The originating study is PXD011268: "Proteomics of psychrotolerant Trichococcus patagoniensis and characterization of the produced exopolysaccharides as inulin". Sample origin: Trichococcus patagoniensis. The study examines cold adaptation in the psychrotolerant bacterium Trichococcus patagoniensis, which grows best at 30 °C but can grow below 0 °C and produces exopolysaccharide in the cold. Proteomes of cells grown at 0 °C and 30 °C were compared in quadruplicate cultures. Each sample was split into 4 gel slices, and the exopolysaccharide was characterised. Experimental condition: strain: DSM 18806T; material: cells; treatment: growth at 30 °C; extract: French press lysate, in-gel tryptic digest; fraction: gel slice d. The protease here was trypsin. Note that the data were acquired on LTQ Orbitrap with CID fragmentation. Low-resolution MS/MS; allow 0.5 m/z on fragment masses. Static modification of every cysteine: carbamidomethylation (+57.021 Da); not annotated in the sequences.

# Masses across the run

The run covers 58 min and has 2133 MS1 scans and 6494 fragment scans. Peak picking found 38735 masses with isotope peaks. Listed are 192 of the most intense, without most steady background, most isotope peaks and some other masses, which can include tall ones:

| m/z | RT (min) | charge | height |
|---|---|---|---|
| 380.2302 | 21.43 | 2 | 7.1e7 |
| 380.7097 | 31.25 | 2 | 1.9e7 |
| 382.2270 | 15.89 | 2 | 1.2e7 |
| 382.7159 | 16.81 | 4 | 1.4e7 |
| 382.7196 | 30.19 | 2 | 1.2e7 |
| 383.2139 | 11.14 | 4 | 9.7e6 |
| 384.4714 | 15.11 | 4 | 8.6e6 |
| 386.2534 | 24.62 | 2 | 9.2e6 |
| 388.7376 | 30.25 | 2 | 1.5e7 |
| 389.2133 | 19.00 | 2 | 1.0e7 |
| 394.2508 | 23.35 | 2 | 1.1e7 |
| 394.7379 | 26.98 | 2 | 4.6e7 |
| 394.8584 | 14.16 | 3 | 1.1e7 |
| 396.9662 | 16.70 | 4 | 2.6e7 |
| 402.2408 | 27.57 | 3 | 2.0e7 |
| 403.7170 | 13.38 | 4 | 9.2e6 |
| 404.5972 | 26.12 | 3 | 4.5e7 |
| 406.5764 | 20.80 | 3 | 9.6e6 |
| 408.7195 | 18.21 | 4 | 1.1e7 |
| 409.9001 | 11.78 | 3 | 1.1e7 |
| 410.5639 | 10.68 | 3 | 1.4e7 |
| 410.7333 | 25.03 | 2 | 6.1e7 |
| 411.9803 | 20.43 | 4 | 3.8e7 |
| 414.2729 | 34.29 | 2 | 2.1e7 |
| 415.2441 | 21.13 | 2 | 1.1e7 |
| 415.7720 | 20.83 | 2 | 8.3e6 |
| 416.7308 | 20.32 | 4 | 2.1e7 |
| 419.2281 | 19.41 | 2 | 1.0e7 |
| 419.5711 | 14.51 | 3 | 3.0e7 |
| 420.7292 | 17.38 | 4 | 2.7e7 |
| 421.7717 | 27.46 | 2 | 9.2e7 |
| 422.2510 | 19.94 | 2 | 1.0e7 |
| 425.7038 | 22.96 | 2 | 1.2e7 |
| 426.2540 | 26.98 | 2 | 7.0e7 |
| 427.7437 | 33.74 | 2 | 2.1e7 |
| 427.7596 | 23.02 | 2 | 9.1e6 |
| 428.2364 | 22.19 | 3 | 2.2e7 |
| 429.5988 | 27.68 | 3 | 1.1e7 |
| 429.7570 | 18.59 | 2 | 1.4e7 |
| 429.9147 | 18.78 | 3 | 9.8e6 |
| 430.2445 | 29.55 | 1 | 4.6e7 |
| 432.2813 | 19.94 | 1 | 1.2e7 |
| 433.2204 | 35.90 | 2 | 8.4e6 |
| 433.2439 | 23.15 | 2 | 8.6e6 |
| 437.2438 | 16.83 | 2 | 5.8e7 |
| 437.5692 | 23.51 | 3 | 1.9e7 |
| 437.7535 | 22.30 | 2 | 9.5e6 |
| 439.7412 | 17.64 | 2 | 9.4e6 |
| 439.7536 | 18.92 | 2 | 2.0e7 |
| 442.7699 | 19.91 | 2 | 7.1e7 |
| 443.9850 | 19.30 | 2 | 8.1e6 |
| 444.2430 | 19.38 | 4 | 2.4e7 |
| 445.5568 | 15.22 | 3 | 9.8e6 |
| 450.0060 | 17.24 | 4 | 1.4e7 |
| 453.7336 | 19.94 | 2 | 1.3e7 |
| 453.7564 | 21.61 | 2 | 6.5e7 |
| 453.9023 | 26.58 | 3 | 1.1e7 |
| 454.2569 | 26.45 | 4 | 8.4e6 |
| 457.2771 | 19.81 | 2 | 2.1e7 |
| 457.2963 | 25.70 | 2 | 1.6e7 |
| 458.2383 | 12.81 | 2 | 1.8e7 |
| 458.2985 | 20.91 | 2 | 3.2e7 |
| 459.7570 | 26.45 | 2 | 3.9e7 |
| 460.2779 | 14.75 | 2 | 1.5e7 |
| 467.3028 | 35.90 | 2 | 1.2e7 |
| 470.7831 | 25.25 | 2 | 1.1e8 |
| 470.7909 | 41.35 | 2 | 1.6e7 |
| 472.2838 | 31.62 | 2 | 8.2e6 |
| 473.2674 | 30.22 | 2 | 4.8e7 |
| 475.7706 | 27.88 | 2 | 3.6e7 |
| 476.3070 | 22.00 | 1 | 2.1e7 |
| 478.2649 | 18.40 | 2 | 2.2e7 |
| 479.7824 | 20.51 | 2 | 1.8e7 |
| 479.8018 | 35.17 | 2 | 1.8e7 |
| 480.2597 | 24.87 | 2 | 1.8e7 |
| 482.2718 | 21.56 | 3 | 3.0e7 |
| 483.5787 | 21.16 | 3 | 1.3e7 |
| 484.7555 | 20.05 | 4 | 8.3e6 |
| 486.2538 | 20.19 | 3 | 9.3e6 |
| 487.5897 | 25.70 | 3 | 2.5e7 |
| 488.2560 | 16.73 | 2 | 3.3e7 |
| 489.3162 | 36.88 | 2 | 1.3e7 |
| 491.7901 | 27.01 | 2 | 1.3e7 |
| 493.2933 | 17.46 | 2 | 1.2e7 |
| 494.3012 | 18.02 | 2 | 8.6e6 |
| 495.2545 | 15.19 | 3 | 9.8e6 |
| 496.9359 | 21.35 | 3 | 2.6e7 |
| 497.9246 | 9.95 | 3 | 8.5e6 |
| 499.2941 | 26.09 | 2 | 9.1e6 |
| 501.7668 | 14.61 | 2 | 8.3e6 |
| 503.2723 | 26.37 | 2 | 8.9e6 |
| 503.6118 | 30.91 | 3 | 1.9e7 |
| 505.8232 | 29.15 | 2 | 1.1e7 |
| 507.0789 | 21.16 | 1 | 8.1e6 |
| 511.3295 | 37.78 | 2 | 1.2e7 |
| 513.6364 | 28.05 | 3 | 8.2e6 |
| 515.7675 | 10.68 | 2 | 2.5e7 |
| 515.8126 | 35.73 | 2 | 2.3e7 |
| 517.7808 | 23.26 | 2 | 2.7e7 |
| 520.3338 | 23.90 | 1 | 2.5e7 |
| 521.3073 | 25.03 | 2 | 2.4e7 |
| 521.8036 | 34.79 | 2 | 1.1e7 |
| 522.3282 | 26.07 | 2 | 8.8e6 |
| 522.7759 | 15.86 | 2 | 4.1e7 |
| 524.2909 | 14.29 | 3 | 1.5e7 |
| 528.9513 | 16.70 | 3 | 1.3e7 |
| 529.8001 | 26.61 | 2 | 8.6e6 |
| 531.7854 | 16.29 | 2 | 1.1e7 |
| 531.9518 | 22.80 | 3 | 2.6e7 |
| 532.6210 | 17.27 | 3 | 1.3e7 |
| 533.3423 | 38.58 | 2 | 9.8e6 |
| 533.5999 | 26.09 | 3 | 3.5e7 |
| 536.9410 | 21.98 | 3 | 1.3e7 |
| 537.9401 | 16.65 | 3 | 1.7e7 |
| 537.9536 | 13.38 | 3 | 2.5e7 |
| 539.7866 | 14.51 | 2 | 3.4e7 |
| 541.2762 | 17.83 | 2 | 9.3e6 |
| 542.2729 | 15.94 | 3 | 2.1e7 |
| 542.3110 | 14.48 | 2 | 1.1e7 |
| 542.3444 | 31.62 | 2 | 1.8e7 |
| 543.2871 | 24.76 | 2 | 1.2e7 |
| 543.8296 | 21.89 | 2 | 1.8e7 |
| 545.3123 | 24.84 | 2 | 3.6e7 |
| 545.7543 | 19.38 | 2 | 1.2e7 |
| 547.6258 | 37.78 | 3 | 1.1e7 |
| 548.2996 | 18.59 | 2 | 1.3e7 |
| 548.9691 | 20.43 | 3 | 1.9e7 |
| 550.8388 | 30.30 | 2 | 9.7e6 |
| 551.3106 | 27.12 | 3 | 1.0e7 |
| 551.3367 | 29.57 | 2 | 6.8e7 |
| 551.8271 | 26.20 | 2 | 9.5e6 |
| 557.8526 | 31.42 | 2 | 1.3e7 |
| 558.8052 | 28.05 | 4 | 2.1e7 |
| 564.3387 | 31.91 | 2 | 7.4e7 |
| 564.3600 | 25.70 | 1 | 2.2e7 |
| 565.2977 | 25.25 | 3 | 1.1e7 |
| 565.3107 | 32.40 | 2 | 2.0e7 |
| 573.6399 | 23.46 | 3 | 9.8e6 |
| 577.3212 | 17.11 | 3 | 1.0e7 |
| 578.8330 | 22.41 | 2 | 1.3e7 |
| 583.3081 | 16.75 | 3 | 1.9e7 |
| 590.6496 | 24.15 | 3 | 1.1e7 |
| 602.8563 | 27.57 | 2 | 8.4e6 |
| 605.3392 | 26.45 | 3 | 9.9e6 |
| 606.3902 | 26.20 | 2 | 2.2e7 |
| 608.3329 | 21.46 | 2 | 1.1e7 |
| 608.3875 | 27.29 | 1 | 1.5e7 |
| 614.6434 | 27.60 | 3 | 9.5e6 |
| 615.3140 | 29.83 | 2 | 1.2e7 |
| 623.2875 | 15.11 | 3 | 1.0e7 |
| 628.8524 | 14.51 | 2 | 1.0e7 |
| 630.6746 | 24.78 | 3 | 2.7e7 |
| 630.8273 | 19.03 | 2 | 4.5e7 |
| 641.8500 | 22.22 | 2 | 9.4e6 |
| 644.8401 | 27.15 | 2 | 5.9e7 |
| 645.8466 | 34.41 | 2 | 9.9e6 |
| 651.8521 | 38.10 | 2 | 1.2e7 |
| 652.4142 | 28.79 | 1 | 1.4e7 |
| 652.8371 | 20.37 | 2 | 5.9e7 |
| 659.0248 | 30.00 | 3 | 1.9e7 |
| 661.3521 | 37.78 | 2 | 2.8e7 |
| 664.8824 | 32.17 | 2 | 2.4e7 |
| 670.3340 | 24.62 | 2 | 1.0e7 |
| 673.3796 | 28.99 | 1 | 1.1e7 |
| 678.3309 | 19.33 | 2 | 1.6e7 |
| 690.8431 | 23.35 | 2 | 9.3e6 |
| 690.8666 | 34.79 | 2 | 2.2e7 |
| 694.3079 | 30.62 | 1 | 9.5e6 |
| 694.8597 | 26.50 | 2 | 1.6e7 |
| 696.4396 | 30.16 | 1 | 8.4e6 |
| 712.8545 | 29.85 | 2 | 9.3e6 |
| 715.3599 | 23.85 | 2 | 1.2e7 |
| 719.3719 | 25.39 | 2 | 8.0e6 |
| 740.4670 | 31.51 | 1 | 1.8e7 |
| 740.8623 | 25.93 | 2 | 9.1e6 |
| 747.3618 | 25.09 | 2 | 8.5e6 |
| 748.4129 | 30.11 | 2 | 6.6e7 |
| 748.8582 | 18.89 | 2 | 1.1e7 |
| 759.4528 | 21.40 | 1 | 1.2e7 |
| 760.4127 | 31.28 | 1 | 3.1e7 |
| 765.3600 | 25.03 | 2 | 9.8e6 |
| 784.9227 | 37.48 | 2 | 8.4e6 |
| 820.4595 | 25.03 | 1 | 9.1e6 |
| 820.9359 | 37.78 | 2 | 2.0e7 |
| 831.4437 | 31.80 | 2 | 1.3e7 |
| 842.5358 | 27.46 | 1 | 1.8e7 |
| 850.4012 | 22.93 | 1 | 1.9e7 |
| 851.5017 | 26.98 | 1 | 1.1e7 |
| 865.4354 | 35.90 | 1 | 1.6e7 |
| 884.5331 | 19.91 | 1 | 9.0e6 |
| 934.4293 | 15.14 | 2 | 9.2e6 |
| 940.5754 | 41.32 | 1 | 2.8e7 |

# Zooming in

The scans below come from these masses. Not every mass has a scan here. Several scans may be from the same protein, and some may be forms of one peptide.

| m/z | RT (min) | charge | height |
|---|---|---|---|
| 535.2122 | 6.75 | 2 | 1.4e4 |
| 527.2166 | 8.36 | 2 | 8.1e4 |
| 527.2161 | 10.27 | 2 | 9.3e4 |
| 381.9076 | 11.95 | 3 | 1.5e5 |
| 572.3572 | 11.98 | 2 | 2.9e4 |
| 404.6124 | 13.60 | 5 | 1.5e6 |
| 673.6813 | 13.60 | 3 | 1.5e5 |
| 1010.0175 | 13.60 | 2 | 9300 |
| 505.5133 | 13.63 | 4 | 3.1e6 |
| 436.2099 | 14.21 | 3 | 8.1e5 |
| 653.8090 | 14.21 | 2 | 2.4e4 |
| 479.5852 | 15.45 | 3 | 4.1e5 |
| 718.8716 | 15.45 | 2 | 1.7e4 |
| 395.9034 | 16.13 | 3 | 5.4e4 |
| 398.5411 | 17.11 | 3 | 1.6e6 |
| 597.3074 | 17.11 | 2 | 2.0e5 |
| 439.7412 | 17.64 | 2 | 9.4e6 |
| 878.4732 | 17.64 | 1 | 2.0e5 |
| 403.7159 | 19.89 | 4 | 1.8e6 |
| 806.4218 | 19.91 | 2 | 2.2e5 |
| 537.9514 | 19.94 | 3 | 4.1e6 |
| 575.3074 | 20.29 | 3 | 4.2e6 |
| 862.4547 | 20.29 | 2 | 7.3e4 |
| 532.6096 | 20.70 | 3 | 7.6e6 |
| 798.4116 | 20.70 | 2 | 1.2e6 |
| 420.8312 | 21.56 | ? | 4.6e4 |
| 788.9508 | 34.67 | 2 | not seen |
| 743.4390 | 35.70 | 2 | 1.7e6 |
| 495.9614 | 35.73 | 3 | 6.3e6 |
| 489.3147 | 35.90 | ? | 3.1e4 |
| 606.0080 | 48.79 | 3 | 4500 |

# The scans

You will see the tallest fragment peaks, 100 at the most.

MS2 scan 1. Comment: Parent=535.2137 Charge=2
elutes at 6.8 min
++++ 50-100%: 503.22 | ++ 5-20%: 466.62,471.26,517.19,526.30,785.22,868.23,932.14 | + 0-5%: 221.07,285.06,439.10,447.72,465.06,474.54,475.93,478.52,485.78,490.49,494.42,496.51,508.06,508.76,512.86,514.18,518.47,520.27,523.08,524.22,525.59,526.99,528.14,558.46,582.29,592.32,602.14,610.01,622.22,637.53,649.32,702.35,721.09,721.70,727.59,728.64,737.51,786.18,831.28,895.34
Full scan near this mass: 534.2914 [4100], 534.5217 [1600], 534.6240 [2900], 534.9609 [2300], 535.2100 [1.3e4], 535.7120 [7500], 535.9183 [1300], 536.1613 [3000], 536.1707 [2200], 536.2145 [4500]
Match: HM(+15.99)YGM(+15.99)NER
Confidence in the match: 95%
Alternative assignments: n/a
Protein: Small ribosomal subunit protein uS4 (rpsD, A0A2T5IR70)
Peak annotations: 285.06 [b_2], 466.62 [y_7^2], 526.30 [parent-18^2], 622.22 [y_5], 785.22 [y_6], 786.18 [y_6 iso1], 932.14 [y_7]

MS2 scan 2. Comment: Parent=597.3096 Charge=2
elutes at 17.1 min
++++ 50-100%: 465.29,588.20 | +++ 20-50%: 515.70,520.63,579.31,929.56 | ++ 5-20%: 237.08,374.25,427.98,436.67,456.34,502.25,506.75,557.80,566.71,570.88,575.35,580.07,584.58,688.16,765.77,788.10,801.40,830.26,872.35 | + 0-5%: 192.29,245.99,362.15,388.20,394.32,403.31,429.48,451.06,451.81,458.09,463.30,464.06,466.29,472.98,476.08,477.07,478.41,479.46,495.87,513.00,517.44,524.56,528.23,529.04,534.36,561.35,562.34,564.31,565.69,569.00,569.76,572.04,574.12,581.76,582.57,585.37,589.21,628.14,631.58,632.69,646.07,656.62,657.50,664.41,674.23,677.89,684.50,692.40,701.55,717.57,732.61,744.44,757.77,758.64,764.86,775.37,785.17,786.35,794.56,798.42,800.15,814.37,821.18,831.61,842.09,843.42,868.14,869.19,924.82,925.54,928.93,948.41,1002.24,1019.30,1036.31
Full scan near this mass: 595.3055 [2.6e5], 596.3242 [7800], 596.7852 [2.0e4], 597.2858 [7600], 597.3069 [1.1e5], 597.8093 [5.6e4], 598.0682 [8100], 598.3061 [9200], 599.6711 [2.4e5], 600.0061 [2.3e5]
Match: YTGPSWKQAR
Confidence in the match: 99%
Alternative assignments: n/a
Protein: Small ribosomal subunit protein uS4 (rpsD, A0A2T5IR70)
Peak annotations: 237.08 [a_2], 245.99 [y_2], 374.25 [y_3], 436.67 [y_7^2], 456.34 [y_8-18^2], 465.29 [y_8^2], 502.25 [y_4], 515.70 [y_9^2], 588.20 [parent-18^2], 674.23 [b_6-18], 688.16 [y_5], 692.40 [b_6], 775.37 [y_6], 872.35 [y_7], 929.56 [y_8], 948.41 [b_8], 1019.30 [b_9]

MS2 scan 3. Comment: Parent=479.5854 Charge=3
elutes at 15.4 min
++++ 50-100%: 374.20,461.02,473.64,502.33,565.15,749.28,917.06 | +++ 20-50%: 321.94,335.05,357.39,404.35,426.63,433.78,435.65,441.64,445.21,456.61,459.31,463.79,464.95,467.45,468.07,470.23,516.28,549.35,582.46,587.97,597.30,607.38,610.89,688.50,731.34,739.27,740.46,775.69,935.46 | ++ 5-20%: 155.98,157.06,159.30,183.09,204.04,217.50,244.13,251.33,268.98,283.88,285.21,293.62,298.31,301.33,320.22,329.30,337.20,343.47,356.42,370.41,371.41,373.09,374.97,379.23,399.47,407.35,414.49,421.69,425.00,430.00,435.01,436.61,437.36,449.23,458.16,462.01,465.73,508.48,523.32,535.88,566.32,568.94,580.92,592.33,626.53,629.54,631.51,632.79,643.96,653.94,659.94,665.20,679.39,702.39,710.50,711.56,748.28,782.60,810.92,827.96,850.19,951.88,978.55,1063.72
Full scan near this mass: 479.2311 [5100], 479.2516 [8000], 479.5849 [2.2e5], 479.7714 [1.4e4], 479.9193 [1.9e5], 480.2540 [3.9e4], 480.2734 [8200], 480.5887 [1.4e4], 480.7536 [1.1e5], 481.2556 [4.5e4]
Compared with scan 2, the neutral mass is about 243.13 Da heavier. The peaks in common include that scan's y_3, y_4, y_5 and y_8^2. Shifted by that mass: that scan's b_6 to 935.46 (b_8 here).
Match: SRYTGPSWKQAR
Confidence in the match: 99%
Alternative assignments: n/a
Protein: Small ribosomal subunit protein uS4 (rpsD, A0A2T5IR70)
Peak annotations: 244.13 [b_2], 374.20 [y_3], 379.23 [a_3 or y_6-18^2], 464.95 [y_8^2], 473.64 [parent-18^3], 502.33 [y_4], 565.15 [b_5], 566.32 [b_5 iso1], 597.30 [y_10^2], 688.50 [y_5], 749.28 [b_7], 935.46 [b_8]

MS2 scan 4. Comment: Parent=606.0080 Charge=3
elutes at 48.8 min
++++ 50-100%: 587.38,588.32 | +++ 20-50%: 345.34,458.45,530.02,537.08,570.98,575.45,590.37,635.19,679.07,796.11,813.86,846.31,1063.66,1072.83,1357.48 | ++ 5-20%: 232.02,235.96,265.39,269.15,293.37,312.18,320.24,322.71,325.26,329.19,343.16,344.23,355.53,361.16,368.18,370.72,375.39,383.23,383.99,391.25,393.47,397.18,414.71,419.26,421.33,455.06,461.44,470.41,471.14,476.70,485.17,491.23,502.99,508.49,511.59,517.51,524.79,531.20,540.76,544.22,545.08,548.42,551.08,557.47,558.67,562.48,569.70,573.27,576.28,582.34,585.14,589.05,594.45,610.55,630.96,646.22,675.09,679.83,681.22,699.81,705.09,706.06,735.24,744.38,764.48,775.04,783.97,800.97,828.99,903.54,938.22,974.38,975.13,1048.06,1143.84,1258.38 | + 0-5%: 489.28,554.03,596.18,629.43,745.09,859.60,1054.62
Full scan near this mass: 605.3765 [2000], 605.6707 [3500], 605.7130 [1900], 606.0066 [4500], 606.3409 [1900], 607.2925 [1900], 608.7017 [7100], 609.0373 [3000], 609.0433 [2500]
Match: VDIPSYEVAVGQVIGLR selected as M+1
Confidence in the match: 85%
Alternative assignments: n/a
Protein: Small ribosomal subunit protein uS4 (rpsD, A0A2T5IR70)
Peak annotations: 345.34 [y_3], 421.33 [y_8^2], 458.45 [y_4], 537.08 [b_10^2], 557.47 [y_5], 570.98 [y_11^2], 744.38 [y_14^2], 764.48 [b_15^2], 800.97 [y_15^2], 903.54 [b_8]

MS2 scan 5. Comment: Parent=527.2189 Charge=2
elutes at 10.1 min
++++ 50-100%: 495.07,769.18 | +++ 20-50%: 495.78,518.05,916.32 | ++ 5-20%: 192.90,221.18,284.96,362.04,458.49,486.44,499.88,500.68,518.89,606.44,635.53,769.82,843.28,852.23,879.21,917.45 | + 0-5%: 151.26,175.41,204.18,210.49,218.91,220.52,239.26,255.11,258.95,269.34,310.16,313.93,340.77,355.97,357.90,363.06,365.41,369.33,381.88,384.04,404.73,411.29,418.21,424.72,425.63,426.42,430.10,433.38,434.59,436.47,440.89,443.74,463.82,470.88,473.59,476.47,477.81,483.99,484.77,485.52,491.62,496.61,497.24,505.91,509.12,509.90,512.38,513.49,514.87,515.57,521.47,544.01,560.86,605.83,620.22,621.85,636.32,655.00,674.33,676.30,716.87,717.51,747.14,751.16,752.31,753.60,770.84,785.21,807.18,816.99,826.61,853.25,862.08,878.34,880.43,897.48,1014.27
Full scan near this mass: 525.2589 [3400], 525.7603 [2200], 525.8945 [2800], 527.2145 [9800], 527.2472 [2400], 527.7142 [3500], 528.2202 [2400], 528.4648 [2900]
Compared with scan 1, this peptide measures about 15.99 Da lighter. Recurring here: that scan's b_2. Shifted by that mass, divided by the ion's charge: that scan's y_5 to 606.44, y_6 to 769.18, y_7 to 916.32, y_7^2 to 458.49.
Match: HM(+15.99)YGMNER
Confidence in the match: 98%
Alternative assignments: n/a
Protein: Small ribosomal subunit protein uS4 (rpsD, A0A2T5IR70)
Peak annotations: 284.96 [b_2], 418.21 [y_3], 430.10 [b_3-18], 458.49 [y_7^2], 518.05 [parent-18^2], 606.44 [y_5], 769.18 [y_6], 879.21 [b_7], 916.32 [y_7], 917.45 [y_7 iso1]

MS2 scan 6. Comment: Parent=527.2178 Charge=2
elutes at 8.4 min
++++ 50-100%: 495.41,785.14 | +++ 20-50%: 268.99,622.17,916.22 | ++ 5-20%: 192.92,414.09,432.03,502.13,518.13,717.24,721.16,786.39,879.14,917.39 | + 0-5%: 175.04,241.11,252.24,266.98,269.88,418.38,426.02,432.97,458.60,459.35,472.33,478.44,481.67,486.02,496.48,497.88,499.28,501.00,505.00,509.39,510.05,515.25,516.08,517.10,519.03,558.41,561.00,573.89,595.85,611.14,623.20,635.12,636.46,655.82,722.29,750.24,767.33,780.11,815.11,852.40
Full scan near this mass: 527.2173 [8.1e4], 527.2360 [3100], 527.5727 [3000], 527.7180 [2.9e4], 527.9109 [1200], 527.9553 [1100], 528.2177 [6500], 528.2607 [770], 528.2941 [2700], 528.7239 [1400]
The same precursor as scan 5, but 2 min earlier. A modification may sit on another residue here, which would move the fragments between the two sites. Recurring here: that scan's b_7, y_7 and y_7^2.
Match: HMYGM(+15.99)NER
Confidence in the match: 99%
Alternative assignments: n/a
Protein: Small ribosomal subunit protein uS4 (rpsD, A0A2T5IR70)
Peak annotations: 241.11 [a_2], 268.99 [b_2], 414.09 [b_3-18], 432.03 [b_3], 432.97 [b_3 iso1], 458.60 [y_7^2], 518.13 [parent-18^2], 622.17 [y_5], 623.20 [y_5 iso1], 785.14 [y_6], 879.14 [b_7], 916.22 [y_7], 917.39 [y_7 iso1]

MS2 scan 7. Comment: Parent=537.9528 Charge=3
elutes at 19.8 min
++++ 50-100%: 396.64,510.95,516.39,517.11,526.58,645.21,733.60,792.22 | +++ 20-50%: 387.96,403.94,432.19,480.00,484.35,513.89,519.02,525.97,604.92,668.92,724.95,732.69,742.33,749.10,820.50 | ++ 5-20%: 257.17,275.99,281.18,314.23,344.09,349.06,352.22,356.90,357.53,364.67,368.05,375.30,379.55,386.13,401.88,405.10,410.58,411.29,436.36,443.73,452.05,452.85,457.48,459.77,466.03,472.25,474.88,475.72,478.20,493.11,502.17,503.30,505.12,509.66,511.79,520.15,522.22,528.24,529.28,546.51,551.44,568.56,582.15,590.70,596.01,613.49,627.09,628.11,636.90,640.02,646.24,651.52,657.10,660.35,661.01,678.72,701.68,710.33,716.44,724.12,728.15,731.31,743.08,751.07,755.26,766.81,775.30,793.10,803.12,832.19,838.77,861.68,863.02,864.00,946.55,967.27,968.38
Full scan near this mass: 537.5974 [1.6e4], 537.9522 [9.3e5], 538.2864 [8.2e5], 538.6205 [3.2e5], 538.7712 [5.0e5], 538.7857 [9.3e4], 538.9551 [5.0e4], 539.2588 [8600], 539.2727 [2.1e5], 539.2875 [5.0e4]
Match: KKLSEYAM(+15.99)QLQEK
Confidence in the match: 99%
Alternative assignments: n/a
Protein: Small ribosomal subunit protein uS4 (rpsD, A0A2T5IR70)
Peak annotations: 257.17 [b_2], 275.99 [y_2], 375.30 [b_6^2], 396.64 [y_6^2], 403.94 [y_3], 410.58 [b_7^2], 432.19 [y_7^2], 484.35 [b_8^2], 513.89 [y_8^2], 517.11 [y_4], 604.92 [b_10^2], 645.21 [y_5], 646.24 [y_5 iso1], 668.92 [b_11^2], 731.31 [b_6-18], 733.60 [b_12^2], 742.33 [y_12^2], 749.10 [b_6], 792.22 [y_6], 793.10 [y_6 iso1], 967.27 [b_8]

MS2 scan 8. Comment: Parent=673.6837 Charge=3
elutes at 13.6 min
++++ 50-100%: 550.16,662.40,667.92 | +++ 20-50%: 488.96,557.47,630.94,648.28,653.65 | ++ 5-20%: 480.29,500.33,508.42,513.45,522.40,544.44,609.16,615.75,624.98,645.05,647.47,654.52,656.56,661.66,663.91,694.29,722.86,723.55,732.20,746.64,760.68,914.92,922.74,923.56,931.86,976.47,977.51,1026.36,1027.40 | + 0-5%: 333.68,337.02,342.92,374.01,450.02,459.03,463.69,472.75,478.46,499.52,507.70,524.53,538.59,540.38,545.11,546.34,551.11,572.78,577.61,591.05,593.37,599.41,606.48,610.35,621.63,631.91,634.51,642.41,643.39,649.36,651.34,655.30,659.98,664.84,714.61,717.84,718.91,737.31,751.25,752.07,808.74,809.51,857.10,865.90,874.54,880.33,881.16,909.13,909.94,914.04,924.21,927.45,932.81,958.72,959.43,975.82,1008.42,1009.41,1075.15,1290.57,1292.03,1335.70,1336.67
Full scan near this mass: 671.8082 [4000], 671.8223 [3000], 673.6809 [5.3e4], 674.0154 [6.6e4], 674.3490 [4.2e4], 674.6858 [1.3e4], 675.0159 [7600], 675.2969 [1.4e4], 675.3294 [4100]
Match: ELERRPYVPGQHGPNNR
Confidence in the match: 99%
Alternative assignments: n/a
Protein: Small ribosomal subunit protein uS4 (rpsD, A0A2T5IR70)
Peak annotations: 488.96 [y_9^2], 500.33 [y_4], 522.40 [b_8^2], 550.16 [y_14^3], 557.47 [y_5], 630.94 [y_16^3], 656.56 [a_5], 667.92 [parent-18^3], 694.29 [y_6], 732.20 [b_12^2], 746.64 [y_13^2], 922.74 [b_16^2], 976.47 [y_9], 977.51 [y_9 iso1], 1335.70 [y_12], 1336.67 [y_12 iso1]

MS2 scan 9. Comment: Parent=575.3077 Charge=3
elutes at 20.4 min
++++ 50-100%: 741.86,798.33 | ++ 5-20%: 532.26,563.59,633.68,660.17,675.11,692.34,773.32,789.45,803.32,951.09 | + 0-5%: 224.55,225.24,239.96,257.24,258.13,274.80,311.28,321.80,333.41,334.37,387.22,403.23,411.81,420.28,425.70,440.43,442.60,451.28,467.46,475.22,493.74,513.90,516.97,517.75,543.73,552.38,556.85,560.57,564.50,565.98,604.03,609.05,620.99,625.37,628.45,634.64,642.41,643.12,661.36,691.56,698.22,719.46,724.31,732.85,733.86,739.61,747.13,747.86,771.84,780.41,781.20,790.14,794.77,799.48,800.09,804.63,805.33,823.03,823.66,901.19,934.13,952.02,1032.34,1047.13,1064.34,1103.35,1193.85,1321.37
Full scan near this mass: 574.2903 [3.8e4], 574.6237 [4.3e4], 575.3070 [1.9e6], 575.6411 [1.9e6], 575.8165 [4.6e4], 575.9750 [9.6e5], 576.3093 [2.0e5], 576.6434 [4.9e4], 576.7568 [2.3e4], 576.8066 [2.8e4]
Match: KLSEYAMQLQEKQK
Confidence in the match: 99%
Alternative assignments: n/a
Protein: Small ribosomal subunit protein uS4 (rpsD, A0A2T5IR70)
Peak annotations: 451.28 [y_7^2], 516.97 [y_8^2], 532.26 [y_4], 633.68 [y_10^2], 660.17 [y_5], 661.36 [y_5 iso1], 692.34 [b_6], 698.22 [y_11^2], 732.85 [y_12-18^2], 741.86 [y_12^2], 773.32 [y_6], 780.41 [b_13-18^2], 789.45 [b_13^2 or y_13-18^2], 798.33 [y_13^2], 805.33 [b_7-18], 1064.34 [b_9], 1103.35 [y_9], 1321.37 [b_11]

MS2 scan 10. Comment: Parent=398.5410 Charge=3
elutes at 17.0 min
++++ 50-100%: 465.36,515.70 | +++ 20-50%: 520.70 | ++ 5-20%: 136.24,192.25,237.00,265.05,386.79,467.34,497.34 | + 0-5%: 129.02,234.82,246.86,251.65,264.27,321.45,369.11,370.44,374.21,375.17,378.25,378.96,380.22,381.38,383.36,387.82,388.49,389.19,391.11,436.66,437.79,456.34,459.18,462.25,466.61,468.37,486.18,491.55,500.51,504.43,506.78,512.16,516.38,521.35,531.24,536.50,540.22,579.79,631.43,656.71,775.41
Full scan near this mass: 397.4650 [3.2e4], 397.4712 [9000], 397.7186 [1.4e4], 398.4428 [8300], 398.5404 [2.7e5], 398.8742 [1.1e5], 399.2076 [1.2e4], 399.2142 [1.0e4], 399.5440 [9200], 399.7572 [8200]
Same neutral mass as scan 2, in a different charge state and at about the same time. The peaks in common include that scan's y_3, y_8^2 and y_9^2.
Match: YTGPSWKQAR
Confidence in the match: 99%
Alternative assignments: n/a
Protein: Small ribosomal subunit protein uS4 (rpsD, A0A2T5IR70)
Peak annotations: 136.24 [imm(Y)], 237.00 [a_2], 265.05 [b_2], 374.21 [y_3], 388.49 [y_6^2], 465.36 [y_8^2], 515.70 [y_9^2]

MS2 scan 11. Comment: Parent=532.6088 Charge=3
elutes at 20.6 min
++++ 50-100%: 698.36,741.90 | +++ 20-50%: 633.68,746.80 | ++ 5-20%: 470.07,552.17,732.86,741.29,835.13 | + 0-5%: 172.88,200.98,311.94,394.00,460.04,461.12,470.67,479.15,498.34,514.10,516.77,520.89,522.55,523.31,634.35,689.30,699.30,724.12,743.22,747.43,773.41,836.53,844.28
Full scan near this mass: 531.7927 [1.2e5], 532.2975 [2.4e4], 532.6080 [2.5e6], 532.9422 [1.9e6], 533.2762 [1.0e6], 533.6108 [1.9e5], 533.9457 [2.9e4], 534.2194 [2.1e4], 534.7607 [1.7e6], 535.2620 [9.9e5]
Compared with scan 9, the neutral mass is about 128.10 Da lighter. Shared peaks include that scan's y_6, y_8^2, y_10^2, y_11^2 and y_12^2.
Match: LSEYAMQLQEKQK
Confidence in the match: 99%
Alternative assignments: n/a
Protein: Small ribosomal subunit protein uS4 (rpsD, A0A2T5IR70)
Peak annotations: 200.98 [b_2], 516.77 [y_8^2], 552.17 [y_9^2], 633.68 [y_10^2], 689.30 [y_11-18^2], 698.36 [y_11^2], 732.86 [y_12-18^2], 741.90 [y_12^2], 773.41 [y_6]

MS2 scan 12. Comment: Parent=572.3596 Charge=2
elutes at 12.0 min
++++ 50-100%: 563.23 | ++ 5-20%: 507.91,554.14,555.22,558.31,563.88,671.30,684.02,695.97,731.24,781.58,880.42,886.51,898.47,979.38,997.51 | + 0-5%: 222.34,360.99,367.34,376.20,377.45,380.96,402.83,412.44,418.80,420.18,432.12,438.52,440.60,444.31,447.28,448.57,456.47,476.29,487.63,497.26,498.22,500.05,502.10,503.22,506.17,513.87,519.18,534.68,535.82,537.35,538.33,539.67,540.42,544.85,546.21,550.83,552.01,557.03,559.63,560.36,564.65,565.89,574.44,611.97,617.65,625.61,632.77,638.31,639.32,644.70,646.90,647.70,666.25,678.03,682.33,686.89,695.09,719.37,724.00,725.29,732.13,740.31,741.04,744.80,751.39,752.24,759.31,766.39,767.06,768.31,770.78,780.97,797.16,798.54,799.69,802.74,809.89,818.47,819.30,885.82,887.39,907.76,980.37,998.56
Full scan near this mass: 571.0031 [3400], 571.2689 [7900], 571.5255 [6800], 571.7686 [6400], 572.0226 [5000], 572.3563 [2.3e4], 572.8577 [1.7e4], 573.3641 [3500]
Match: EKSKNLVVVK
Confidence in the match: 99%
Alternative assignments: n/a
Protein: Small ribosomal subunit protein uS4 (rpsD, A0A2T5IR70)
Peak annotations: 563.23 [parent-18^2], 671.30 [y_6], 880.42 [b_8-18], 886.51 [y_8], 887.39 [y_8 iso1], 898.47 [b_8], 979.38 [b_9-18], 980.37 [b_9-18 iso1], 997.51 [b_9], 998.56 [b_9 iso1]

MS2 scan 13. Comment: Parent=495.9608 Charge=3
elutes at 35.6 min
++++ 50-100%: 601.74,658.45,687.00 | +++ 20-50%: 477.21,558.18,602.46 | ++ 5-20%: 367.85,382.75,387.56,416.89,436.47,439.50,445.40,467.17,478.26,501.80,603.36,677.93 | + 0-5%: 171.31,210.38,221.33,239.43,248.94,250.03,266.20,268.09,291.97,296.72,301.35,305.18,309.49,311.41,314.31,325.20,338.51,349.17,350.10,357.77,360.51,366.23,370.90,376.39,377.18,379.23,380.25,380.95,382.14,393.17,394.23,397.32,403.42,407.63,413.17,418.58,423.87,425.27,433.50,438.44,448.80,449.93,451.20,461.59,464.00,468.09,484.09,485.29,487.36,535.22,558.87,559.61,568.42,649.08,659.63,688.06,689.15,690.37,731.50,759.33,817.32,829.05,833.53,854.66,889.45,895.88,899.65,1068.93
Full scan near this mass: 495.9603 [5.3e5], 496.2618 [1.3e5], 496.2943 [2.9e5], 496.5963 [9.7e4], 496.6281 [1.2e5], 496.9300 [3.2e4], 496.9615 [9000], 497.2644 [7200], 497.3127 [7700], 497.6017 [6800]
Match: LGISLLGTGKELER
Confidence in the match: 99%
Alternative assignments: n/a
Protein: Small ribosomal subunit protein uS4 (rpsD, A0A2T5IR70)
Peak annotations: 171.31 [b_2], 416.89 [y_7^2], 439.50 [y_12^3], 445.40 [y_8^2], 501.80 [y_9^2], 558.18 [y_10^2], 601.74 [y_11^2], 658.45 [y_12^2], 677.93 [y_13-18^2], 687.00 [y_13^2], 889.45 [y_8]

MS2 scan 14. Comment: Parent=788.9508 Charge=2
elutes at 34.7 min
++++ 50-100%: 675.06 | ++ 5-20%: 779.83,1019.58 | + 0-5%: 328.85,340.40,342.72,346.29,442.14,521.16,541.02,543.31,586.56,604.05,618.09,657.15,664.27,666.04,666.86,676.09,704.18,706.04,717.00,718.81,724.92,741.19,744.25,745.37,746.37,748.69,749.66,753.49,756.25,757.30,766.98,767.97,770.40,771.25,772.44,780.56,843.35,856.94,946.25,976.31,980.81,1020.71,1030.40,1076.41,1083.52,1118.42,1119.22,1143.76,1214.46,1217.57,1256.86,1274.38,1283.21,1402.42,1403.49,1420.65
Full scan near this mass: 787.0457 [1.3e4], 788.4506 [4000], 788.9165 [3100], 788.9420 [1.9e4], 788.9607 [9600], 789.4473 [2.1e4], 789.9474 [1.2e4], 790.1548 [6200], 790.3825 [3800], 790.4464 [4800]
Match: LDNVVYRLGLASTR
Confidence in the match: 99%
Alternative assignments: n/a
Protein: Small ribosomal subunit protein uS4 (rpsD, A0A2T5IR70)
Peak annotations: 675.06 [y_12^2], 779.83 [parent-18^2], 1019.58 [y_9-17], 1020.71 [y_9-17 iso1], 1118.42 [y_10-17]

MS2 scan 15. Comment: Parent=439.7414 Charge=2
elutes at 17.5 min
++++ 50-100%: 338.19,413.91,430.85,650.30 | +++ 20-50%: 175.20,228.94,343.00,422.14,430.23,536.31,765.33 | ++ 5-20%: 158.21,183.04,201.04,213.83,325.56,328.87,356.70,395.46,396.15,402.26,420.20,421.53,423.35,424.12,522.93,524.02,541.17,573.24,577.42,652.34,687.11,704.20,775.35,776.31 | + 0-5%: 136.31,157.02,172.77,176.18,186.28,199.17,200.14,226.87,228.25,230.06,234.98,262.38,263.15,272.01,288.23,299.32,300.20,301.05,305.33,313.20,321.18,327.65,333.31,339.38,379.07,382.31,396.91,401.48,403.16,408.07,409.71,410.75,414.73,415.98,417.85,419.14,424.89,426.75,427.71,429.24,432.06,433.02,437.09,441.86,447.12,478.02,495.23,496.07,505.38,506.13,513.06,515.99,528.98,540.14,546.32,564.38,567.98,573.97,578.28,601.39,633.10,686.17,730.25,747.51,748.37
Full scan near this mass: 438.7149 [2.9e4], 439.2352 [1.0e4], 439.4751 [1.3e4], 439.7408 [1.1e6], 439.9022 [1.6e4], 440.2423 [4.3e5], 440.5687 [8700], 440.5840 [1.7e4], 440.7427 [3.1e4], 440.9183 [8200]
Match: LDNVVYR
Confidence in the match: 99%
Alternative assignments: n/a
Protein: Small ribosomal subunit protein uS4 (rpsD, A0A2T5IR70)
Peak annotations: 157.02 [y_1-18], 175.20 [y_1], 201.04 [a_2], 228.94 [b_2], 321.18 [y_2-17], 325.56 [y_5^2], 338.19 [y_2], 343.00 [b_3], 419.14 [y_3-18], 420.20 [y_3-17], 424.12 [b_4-18], 430.85 [parent-18^2], 536.31 [y_4], 541.17 [b_5], 650.30 [y_5], 704.20 [b_6], 748.37 [y_6-17], 765.33 [y_6]

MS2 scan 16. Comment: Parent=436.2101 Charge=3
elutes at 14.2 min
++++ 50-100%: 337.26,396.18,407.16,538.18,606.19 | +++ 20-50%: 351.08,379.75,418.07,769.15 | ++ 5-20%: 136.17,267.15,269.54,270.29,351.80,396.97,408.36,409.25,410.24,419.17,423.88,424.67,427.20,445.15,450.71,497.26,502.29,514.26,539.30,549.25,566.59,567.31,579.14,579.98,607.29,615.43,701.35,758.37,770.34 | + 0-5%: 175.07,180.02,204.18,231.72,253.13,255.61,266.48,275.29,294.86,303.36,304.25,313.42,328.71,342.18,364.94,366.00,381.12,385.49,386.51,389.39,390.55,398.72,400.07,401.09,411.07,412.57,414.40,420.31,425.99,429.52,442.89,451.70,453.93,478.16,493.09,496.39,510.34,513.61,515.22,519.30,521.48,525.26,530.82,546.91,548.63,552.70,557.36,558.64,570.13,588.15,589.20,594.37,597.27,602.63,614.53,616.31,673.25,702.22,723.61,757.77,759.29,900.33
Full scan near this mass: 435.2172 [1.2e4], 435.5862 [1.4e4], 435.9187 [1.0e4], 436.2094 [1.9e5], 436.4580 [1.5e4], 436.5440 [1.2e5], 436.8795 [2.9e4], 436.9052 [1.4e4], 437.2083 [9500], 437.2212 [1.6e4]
Relative to scan 5, this peptide measures about 253.19 Da heavier. The peaks in common include that scan's y_3, y_5 and y_6. Moved by the same mass: scan 5's b_2 to 538.18 (b_4 here).
Match: LRHMYGMNER
Confidence in the match: 99%
Alternative assignments: n/a
Protein: Small ribosomal subunit protein uS4 (rpsD, A0A2T5IR70)
Peak annotations: 136.17 [imm(Y)], 175.07 [y_1], 269.54 [b_4^2], 351.08 [b_5^2], 379.75 [b_6^2], 407.16 [b_3], 408.36 [b_3 iso1], 418.07 [y_3], 419.17 [y_3 iso1], 502.29 [b_8^2], 538.18 [b_4], 539.30 [b_4 iso1], 549.25 [y_4], 566.59 [b_9^2], 606.19 [y_5], 607.29 [y_5 iso1], 701.35 [b_5], 702.22 [b_5 iso1], 758.37 [b_6], 759.29 [b_6 iso1], 769.15 [y_6], 770.34 [y_6 iso1], 900.33 [y_7]

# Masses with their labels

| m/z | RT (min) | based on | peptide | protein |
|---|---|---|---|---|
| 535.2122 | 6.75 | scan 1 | HM(+15.99)YGM(+15.99)NER | rpsD |
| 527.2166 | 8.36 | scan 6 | HMYGM(+15.99)NER | rpsD |
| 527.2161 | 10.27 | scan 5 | HM(+15.99)YGMNER | rpsD |
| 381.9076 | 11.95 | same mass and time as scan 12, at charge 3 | EKSKNLVVVK | rpsD |
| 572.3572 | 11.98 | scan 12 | EKSKNLVVVK | rpsD |
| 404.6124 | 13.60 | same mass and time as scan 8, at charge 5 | ELERRPYVPGQHGPNNR | rpsD |
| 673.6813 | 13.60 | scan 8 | ELERRPYVPGQHGPNNR | rpsD |
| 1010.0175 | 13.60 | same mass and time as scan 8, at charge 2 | ELERRPYVPGQHGPNNR | rpsD |
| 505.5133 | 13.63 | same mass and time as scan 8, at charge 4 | ELERRPYVPGQHGPNNR | rpsD |
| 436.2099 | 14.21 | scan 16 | LRHMYGMNER | rpsD |
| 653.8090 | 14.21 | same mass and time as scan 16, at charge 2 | LRHMYGMNER | rpsD |
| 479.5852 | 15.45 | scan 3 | SRYTGPSWKQAR | rpsD |
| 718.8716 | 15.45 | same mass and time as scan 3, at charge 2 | SRYTGPSWKQAR | rpsD |
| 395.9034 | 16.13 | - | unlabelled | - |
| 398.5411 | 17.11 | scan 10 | YTGPSWKQAR | rpsD |
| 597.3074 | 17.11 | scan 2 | YTGPSWKQAR | rpsD |
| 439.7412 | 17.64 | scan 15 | LDNVVYR | rpsD |
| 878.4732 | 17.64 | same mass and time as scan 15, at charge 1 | LDNVVYR | rpsD |
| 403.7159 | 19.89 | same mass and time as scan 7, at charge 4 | KKLSEYAM(+15.99)QLQEK | rpsD |
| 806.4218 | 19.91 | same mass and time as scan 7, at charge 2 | KKLSEYAM(+15.99)QLQEK | rpsD |
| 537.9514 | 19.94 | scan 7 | KKLSEYAM(+15.99)QLQEK | rpsD |
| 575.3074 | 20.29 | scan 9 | KLSEYAMQLQEKQK | rpsD |
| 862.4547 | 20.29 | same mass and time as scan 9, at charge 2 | KLSEYAMQLQEKQK | rpsD |
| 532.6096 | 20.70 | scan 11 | LSEYAMQLQEKQK | rpsD |
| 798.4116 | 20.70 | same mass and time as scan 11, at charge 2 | LSEYAMQLQEKQK | rpsD |
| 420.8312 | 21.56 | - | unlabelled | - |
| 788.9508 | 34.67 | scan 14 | LDNVVYRLGLASTR | rpsD |
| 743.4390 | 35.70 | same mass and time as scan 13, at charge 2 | LGISLLGTGKELER | rpsD |
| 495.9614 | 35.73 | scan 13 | LGISLLGTGKELER | rpsD |
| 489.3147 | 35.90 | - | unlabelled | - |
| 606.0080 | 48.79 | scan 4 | VDIPSYEVAVGQVIGLR selected as M+1 | rpsD |

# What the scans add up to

- Scans 1, 2, 3, 4, 5, 6, 7, 8, 9, 10, 11, 12, 13, 14, 15 and 16: 13 peptides of Small ribosomal subunit protein uS4 (rpsD, A0A2T5IR70). These scans cover residues 2-13, 15-66, 95-108 and 127-153 of its 203 residues.